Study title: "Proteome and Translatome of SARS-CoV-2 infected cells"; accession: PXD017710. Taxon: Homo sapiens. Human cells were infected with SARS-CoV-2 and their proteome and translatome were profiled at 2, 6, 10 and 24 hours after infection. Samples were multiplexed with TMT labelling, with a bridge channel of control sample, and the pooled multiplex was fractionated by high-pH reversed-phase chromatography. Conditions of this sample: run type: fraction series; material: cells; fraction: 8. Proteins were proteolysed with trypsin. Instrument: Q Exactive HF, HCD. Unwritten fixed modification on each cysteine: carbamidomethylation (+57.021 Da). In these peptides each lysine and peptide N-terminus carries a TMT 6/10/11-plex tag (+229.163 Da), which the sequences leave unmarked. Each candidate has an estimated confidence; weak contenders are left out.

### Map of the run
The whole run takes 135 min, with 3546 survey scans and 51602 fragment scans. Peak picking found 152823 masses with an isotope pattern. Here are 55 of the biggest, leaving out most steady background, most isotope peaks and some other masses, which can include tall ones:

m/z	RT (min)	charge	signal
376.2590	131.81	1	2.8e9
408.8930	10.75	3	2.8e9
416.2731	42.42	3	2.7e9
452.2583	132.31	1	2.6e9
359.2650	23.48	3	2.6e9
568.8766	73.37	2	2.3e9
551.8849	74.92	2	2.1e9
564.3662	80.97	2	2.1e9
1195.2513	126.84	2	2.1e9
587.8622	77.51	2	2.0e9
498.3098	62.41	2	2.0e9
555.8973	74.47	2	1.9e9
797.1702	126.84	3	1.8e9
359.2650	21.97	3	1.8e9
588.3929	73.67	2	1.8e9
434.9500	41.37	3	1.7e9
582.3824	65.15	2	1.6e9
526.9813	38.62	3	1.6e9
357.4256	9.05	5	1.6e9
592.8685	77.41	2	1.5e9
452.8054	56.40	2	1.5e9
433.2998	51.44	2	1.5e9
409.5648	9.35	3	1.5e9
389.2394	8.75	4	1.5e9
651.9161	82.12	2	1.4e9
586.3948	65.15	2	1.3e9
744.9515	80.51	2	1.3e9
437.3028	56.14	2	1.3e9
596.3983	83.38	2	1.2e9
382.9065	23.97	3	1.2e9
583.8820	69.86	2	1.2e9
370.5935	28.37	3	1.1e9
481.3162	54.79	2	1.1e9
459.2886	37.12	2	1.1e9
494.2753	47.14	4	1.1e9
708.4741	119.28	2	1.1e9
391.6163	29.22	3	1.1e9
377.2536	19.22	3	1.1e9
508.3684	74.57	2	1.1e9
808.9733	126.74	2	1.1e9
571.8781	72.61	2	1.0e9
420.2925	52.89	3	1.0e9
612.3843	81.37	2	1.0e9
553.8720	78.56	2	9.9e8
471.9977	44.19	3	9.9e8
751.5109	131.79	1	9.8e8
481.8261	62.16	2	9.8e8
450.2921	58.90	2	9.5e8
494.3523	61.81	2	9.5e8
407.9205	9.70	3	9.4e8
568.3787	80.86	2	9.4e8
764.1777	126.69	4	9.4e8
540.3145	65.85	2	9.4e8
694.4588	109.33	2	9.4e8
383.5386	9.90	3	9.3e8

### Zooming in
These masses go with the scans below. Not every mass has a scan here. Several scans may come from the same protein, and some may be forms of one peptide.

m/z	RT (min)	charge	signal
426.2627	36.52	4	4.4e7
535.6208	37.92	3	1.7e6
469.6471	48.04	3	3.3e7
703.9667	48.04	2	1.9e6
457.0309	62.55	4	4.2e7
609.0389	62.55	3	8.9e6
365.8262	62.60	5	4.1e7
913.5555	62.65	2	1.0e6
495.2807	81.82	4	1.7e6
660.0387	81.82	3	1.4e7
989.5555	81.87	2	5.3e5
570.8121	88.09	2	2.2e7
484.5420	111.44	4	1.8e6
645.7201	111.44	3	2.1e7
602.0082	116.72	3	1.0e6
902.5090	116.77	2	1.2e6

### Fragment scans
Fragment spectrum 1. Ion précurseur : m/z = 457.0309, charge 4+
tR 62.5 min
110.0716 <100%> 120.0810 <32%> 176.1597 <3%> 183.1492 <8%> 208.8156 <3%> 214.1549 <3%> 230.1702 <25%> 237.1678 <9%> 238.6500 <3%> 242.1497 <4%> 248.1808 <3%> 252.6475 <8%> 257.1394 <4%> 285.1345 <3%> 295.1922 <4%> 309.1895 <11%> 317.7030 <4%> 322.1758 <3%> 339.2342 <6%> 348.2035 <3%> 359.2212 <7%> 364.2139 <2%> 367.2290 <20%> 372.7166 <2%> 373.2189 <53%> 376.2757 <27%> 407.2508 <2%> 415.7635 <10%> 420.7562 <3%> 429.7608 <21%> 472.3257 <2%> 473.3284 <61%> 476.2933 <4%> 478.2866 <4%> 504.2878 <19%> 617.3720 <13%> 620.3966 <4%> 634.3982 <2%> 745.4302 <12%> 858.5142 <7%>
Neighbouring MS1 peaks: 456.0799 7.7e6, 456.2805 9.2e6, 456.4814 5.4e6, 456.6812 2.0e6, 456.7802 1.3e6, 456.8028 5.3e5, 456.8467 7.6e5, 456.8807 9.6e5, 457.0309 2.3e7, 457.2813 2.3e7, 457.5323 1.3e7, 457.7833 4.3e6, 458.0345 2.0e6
Matched peaks: imm(H) at 110.0716, imm(F) at 120.0810, internal-LQ-CO at 214.1549, whole tag at 230.1702, y2^2 at 237.1678, internal-LQ at 242.1497, b2^2 at 252.6475, internal-HF-CO at 257.1394, internal-HF at 285.1345, b3^2 at 309.1895, a1 at 339.2342, internal-PIH at 348.2035, b4-H2O^2 at 364.2139, b1 at 367.2290, b4^2 at 373.2189, y1 at 376.2757, b5-H2O^2 at 420.7562, b5^2 at 429.7608, y2 at 473.3284, a2 at 476.2933, b6^2 at 478.2866, b2 at 504.2878, b3 at 617.3720, y3 at 620.3966, b4 at 745.4302, b5 at 858.5142
Candidates: {"HHLQIPIHFPK": 0.99}
From: Glutathione S-transferase kappa 1 (GSTK1, Q9Y2Q3)

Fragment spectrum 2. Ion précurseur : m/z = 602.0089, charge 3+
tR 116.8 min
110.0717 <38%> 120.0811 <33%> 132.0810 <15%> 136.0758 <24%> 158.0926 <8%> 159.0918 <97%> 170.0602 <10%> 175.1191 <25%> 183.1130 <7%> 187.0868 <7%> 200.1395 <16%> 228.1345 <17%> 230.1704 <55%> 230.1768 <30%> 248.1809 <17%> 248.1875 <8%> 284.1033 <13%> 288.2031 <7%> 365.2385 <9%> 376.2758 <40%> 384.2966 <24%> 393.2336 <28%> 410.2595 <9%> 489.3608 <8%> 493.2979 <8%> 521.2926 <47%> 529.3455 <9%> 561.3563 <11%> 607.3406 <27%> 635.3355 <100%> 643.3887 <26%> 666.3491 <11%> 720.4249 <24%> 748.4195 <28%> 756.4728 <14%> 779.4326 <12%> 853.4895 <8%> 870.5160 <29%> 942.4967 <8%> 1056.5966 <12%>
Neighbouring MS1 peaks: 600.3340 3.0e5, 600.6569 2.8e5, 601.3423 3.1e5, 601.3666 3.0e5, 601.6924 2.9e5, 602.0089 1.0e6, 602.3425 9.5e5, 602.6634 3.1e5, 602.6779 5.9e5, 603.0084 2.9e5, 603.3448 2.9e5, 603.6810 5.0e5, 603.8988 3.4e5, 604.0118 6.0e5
Matched peaks: imm(Y) at 136.0758, y1-NH3 at 158.0926, imm(W) at 159.0918, y1 at 175.1191, internal-NI-CO at 200.1395, internal-NI at 228.1345, whole tag at 230.1704, y2 at 288.2031, a1 at 365.2385, b1 at 393.2336, a2 at 493.2979, b2 at 521.2926, y4 at 529.3455, a3 at 607.3406, b3 at 635.3355, y5 at 643.3887, a4 at 720.4249, b4 at 748.4195, y6 at 756.4728, y7-NH3 at 853.4895, y7 at 870.5160, y8 at 1056.5966
Candidates: {"YQNIWNINLQLR": 0.99}
From: Glutathione S-transferase kappa 1 (GSTK1, Q9Y2Q3)

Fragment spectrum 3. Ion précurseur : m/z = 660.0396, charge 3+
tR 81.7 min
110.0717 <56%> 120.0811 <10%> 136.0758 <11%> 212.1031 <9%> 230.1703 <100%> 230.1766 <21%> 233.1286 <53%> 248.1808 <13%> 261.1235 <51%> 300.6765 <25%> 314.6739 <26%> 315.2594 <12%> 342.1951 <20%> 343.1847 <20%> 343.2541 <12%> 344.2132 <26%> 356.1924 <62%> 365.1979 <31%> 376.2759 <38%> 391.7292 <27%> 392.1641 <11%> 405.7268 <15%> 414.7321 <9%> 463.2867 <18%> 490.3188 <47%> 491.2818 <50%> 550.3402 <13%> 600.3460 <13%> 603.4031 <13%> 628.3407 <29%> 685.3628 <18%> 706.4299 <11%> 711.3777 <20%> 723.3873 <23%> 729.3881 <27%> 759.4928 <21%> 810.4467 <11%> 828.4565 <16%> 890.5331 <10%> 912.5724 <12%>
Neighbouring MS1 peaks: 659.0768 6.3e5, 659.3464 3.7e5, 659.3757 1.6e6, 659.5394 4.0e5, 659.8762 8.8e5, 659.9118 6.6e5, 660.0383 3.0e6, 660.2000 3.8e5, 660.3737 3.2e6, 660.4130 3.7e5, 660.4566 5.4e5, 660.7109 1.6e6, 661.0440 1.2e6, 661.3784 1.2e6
Matched peaks: imm(H) at 110.0717, imm(F) at 120.0811, imm(Y) at 136.0758, whole tag at 230.1703, internal-PY-CO at 233.1286, internal-PY at 261.1235, b3^2 at 314.6739, b1 at 344.2132, b4-H2O^2 at 356.1924, b4^2 at 365.1979, y1 at 376.2759, internal-PYM at 392.1641, b5-H2O^2 at 405.7268, b5^2 at 414.7321, a2 at 463.2867, y2 at 490.3188, b2 at 491.2818, a3 at 600.3460, y3 at 603.4031, b3 at 628.3407, b4-H2O at 711.3777, b4 at 729.3881, y5 at 759.4928, b5-H2O at 810.4467, b5 at 828.4565, y6 at 890.5331
Candidates: {"NFHTVPYMVGINK": 0.99}
From: Liver carboxylesterase 1 (CES1, P23141)

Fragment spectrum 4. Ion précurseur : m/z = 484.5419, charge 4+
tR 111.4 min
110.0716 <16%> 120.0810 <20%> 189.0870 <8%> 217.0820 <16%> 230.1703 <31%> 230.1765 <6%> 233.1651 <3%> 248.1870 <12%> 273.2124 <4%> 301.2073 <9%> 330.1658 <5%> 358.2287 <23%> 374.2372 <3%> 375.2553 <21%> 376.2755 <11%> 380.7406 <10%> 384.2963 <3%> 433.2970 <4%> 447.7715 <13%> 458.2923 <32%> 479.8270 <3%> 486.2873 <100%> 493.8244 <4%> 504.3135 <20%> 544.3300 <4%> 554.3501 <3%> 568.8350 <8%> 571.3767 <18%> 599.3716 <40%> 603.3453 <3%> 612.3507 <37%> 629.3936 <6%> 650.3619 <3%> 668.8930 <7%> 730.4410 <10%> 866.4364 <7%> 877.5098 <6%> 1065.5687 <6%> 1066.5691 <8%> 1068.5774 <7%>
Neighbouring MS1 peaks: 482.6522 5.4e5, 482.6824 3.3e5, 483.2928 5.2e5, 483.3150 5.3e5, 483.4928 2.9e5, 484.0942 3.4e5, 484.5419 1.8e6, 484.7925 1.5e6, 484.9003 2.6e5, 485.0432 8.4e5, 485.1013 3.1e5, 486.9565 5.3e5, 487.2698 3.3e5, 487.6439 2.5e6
Matched peaks: imm(F) at 120.0810, internal-SE-CO at 189.0870, internal-SE at 217.0820, whole tag at 230.1703, a1 at 273.2124, b1 at 301.2073, internal-LSE at 330.1658, b2 at 358.2287, y4^2 at 374.2372, y1 at 376.2755, y5^2 at 447.7715, a3 at 458.2923, b3 at 486.2873, y6^2 at 504.3135, y7^2 at 568.8350, a4 at 571.3767, b4 at 599.3716, y8-H2O^2 at 603.3453, y8^2 at 612.3507, y3-NH3 at 629.3936, y9^2 at 668.8930, y4-NH3 at 730.4410, y5-NH3 at 877.5098
Candidates: {"AGQLLSELFTNRK": 0.80, "AGQLISELFTNRK": 0.20}
From: Liver carboxylesterase 1 (CES1, P23141) (or a close relative)

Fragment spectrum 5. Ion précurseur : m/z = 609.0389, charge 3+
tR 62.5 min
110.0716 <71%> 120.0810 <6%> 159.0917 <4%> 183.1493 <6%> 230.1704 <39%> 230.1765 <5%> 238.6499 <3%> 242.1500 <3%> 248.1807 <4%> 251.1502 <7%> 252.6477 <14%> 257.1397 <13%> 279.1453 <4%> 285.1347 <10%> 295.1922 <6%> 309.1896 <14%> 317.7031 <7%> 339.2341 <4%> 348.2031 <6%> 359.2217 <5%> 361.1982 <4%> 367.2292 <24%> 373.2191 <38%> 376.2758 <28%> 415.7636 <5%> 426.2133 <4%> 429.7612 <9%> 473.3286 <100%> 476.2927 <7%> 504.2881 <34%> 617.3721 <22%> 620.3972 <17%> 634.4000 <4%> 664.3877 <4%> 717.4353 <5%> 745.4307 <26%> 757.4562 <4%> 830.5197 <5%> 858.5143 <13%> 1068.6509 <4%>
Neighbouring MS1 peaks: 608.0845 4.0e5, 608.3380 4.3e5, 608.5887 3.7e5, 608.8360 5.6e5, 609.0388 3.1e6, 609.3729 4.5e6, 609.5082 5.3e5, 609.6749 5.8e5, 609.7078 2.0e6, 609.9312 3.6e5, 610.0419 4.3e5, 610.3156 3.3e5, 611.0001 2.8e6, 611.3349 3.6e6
The same neutral mass as scan 1, at another charge and at about the same time. Shared peaks include scan 1's b3^2, b4, b4^2, b5, b5^2, y1, y2 and y3.
Matched peaks: imm(H) at 110.0716, imm(F) at 120.0810, whole tag at 230.1704, internal-LQ at 242.1500, internal-HL at 251.1502, b2^2 at 252.6477, internal-HF-CO at 257.1397, internal-HF at 285.1347, b3^2 at 309.1896, a1 at 339.2341, internal-PIH at 348.2031, b1 at 367.2292, b4^2 at 373.2191, y1 at 376.2758, b5^2 at 429.7612, y2 at 473.3286, a2 at 476.2927, b2 at 504.2881, b3 at 617.3721, y3 at 620.3972, a4 at 717.4353, b4 at 745.4307, y4 at 757.4562, a5 at 830.5197, b5 at 858.5143, b7 at 1068.6509
Candidates: {"HHLQIPIHFPK": 0.99}
From: Glutathione S-transferase kappa 1 (GSTK1, Q9Y2Q3)

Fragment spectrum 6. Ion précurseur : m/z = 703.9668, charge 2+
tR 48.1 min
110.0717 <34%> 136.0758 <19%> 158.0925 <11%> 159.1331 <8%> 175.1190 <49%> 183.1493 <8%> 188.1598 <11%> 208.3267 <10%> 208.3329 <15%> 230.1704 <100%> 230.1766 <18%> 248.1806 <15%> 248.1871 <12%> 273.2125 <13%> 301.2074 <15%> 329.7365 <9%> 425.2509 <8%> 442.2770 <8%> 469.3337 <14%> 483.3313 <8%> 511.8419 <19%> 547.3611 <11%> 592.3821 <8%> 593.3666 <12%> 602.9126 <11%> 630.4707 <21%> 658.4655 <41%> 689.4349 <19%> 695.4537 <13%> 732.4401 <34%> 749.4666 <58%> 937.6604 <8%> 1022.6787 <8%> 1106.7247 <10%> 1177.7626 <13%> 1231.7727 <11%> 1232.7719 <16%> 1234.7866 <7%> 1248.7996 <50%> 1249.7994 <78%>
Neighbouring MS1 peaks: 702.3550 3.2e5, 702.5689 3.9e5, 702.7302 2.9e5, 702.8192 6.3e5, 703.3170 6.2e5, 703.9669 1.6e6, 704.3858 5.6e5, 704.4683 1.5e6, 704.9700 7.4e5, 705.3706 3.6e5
Matched peaks: y1-NH3 at 158.0925, y1 at 175.1190, whole tag at 230.1704, a1 at 273.2125, b1 at 301.2074, y4-NH3 at 425.2509, y4 at 442.2770, b5^2 at 483.3313, b6^2 at 511.8419, a2 at 630.4707, b2 at 658.4655, precursor-NH3^2 at 695.4537, y7-NH3 at 732.4401, y7 at 749.4666, b6 at 1022.6787, y8 at 1106.7247
Candidates: {"AKPPLGPLR": 0.99}
From: Liver carboxylesterase 1 (CES1, P23141) (or a close relative)

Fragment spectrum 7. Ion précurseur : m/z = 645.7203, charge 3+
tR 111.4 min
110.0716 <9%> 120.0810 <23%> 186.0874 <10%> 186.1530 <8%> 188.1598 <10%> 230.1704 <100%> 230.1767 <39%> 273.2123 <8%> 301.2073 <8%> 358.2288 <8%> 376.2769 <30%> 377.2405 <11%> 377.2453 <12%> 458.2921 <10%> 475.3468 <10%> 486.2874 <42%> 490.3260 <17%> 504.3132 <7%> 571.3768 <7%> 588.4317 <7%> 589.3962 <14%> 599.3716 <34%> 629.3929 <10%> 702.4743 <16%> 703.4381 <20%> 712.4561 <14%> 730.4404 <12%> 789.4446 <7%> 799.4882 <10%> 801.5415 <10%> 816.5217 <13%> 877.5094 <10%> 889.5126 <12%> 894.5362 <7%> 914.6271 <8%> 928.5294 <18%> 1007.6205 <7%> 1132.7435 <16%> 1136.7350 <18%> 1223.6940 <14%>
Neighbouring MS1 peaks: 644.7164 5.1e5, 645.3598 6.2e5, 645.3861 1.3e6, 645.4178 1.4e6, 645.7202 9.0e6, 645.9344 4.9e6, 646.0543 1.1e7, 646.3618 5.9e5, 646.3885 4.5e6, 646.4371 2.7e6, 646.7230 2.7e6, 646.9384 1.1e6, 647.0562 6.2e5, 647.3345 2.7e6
Matched peaks: imm(F) at 120.0810, internal-GQ at 186.0874, whole tag at 230.1704, a1 at 273.2123, b1 at 301.2073, b2 at 358.2288, y1 at 376.2769, a3 at 458.2921, b3 at 486.2874, y6^2 at 504.3132, a4 at 571.3768, b4 at 599.3716, y3-NH3 at 629.3929, b5 at 712.4561, y4-NH3 at 730.4404, b6 at 799.4882, y5-NH3 at 877.5094, y5 at 894.5362, b7 at 928.5294, y6 at 1007.6205, y8 at 1223.6940
Candidates: {"AGQLLSELFTNRK": 0.80, "AGQLISELFTNRK": 0.20}
From: Liver carboxylesterase 1 (CES1, P23141) (or a close relative)

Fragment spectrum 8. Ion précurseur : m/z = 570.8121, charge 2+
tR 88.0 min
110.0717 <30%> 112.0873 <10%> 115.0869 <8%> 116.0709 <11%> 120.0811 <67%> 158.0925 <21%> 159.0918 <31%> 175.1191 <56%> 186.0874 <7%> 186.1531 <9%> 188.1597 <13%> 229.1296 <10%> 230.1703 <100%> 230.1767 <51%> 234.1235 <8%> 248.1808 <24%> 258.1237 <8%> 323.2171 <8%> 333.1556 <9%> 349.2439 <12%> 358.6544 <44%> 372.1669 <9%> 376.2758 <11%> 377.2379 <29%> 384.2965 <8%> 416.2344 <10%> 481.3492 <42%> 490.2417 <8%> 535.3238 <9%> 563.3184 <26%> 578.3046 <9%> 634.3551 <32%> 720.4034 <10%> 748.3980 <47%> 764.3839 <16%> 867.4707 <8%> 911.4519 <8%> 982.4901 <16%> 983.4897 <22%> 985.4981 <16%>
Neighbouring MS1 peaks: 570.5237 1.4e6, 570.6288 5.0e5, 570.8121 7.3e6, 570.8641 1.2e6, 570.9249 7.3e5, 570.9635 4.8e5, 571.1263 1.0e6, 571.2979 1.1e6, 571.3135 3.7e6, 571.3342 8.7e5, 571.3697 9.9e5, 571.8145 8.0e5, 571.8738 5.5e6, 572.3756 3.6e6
Matched peaks: imm(R-NH3) at 112.0873, imm(F) at 120.0811, y1-NH3 at 158.0925, imm(W) at 159.0918, y1 at 175.1191, internal-AN at 186.0874, y2-NH3 at 229.1296, whole tag at 230.1703, internal-WA at 258.1237, internal-ANF at 333.1556, a1 at 349.2439, internal-WAN at 372.1669, b1 at 377.2379, y4-NH3 at 490.2417, a2 at 535.3238, b2 at 563.3184, y5 at 578.3046, b3 at 634.3551, a4 at 720.4034, b4 at 748.3980, y6 at 764.3839
Candidates: {"FWANFAR": 0.99}
From: Liver carboxylesterase 1 (CES1, P23141)

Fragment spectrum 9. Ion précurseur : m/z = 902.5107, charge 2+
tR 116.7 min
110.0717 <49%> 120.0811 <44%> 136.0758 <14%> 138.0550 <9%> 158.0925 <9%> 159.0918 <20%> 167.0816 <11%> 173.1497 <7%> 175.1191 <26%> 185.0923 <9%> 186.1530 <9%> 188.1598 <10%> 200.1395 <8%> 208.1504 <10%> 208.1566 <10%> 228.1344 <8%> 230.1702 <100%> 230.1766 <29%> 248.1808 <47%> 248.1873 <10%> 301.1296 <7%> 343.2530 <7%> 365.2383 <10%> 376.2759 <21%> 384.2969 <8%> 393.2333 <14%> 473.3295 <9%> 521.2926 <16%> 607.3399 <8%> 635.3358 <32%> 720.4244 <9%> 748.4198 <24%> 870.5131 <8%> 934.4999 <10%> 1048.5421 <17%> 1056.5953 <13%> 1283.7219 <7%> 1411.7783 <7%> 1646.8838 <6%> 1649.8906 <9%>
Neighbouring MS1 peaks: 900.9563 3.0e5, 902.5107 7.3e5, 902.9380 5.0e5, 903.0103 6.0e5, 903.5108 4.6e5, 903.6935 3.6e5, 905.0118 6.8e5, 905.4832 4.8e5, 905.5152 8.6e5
The same neutral mass as scan 2, at another charge and at about the same time. Recurring here: that scan's b1, b2, b3, b4, y1, y7 and y8.
Matched peaks: imm(Y) at 136.0758, y1-NH3 at 158.0925, imm(W) at 159.0918, y1 at 175.1191, whole tag at 230.1702, a1 at 365.2383, b1 at 393.2333, b2 at 521.2926, a3 at 607.3399, b3 at 635.3358, a4 at 720.4244, b4 at 748.4198, y7 at 870.5131, b5 at 934.4999, b6 at 1048.5421, y8 at 1056.5953, y10 at 1283.7219, y11 at 1411.7783
Candidates: {"YQNIWNINLQLR": 0.99}
From: Glutathione S-transferase kappa 1 (GSTK1, Q9Y2Q3)

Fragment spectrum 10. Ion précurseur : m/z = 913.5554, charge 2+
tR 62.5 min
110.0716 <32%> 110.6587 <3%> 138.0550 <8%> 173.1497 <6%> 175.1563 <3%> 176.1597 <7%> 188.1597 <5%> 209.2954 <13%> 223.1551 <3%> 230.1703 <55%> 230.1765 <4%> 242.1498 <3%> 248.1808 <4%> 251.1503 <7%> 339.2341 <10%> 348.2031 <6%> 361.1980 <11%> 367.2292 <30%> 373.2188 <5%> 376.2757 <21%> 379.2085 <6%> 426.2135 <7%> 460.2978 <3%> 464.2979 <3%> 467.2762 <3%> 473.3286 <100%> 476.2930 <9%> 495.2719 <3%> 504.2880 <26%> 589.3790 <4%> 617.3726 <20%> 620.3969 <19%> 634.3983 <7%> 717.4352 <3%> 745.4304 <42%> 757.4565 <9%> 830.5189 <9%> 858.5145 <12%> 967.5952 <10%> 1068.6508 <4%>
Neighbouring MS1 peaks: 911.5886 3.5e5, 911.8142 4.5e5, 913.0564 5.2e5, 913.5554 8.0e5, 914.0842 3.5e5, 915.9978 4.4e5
Matched peaks: imm(H) at 110.0716, internal-HL-CO at 223.1551, whole tag at 230.1703, internal-LQ at 242.1498, internal-HL at 251.1503, a1 at 339.2341, internal-PIH at 348.2031, b1 at 367.2292, y1 at 376.2757, internal-HLQ at 379.2085, y2 at 473.3286, a2 at 476.2930, internal-PIHF at 495.2719, b2 at 504.2880, a3 at 589.3790, b3 at 617.3726, y3 at 620.3969, a4 at 717.4352, b4 at 745.4304, y4 at 757.4565, a5 at 830.5189, b5 at 858.5145, y6 at 967.5952, b7 at 1068.6508
Candidates: {"HHLQIPIHFPK as its M+1 isotope": 0.99}
From: Glutathione S-transferase kappa 1 (GSTK1, Q9Y2Q3)

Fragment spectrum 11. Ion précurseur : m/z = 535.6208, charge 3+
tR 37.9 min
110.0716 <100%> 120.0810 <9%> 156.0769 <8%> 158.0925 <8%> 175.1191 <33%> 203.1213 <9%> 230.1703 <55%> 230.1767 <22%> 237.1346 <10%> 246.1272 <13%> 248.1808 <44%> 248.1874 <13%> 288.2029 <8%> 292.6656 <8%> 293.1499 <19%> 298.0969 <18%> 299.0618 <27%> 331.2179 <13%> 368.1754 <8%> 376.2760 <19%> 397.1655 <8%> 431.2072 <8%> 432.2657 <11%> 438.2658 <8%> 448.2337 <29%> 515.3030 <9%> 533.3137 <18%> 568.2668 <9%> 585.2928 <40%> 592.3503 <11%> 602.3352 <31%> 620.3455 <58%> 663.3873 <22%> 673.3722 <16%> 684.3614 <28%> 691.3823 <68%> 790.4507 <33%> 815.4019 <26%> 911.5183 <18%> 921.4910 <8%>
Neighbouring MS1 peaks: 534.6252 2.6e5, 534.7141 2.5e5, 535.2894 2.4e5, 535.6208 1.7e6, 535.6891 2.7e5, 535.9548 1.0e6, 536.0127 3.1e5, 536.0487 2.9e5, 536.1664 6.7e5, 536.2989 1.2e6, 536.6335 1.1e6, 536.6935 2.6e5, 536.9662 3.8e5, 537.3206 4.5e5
Matched peaks: imm(H) at 110.0716, y1-NH3 at 158.0925, y1 at 175.1191, whole tag at 230.1703, internal-VH at 237.1346, y2 at 288.2029, y4^2 at 293.1499, internal-HC at 298.0969, b1 at 331.2179, internal-MVH at 368.1754, internal-VHC at 397.1655, y3-NH3 at 431.2072, b2 at 432.2657, y3 at 448.2337, b3-H2O at 515.3030, b3 at 533.3137, y4-NH3 at 568.2668, y4 at 585.2928, a4 at 592.3503, b4-H2O at 602.3352, b4 at 620.3455, a5 at 663.3873, b5-H2O at 673.3722, y5 at 684.3614, b5 at 691.3823, b6 at 790.4507, y6 at 815.4019, b7 at 921.4910
Candidates: {"TTTSAVMVHCLR": 0.99}
From: Liver carboxylesterase 1 (CES1, P23141)

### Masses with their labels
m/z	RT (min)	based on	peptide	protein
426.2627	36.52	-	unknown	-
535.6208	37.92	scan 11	TTTSAVMVHCLR	CES1
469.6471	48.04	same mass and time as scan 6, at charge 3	AKPPLGPLR	CES1 (or a close relative)
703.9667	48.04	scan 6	AKPPLGPLR	CES1 (or a close relative)
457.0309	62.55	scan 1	HHLQIPIHFPK	GSTK1
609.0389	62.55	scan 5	HHLQIPIHFPK	GSTK1
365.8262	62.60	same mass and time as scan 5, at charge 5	HHLQIPIHFPK	GSTK1
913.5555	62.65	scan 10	HHLQIPIHFPK as its M+1 isotope	GSTK1
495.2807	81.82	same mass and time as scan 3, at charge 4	NFHTVPYMVGINK	CES1
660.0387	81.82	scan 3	NFHTVPYMVGINK	CES1
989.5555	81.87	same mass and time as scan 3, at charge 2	NFHTVPYMVGINK	CES1
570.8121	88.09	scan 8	FWANFAR	CES1
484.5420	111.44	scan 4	AGQLLSELFTNRK (I or L uncertain)	CES1 (or a close relative)
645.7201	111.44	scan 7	AGQLLSELFTNRK (I or L uncertain)	CES1 (or a close relative)
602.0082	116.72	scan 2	YQNIWNINLQLR	GSTK1
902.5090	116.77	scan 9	YQNIWNINLQLR	GSTK1

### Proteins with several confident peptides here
- Scans 1, 2, 5, 9 and 10: 2 peptides of Glutathione S-transferase kappa 1 (GSTK1, Q9Y2Q3). These scans cover residues 29-40 and 75-85 of its 226 residues.
- Scans 3, 4, 6, 7, 8 and 11: 5 peptides of Liver carboxylesterase 1 (CES1, P23141). These scans cover residues 56-64, 93-105, 276-287, 340-352 and 499-505 of its 567 residues. 2 of the peptides could also come from a close relative.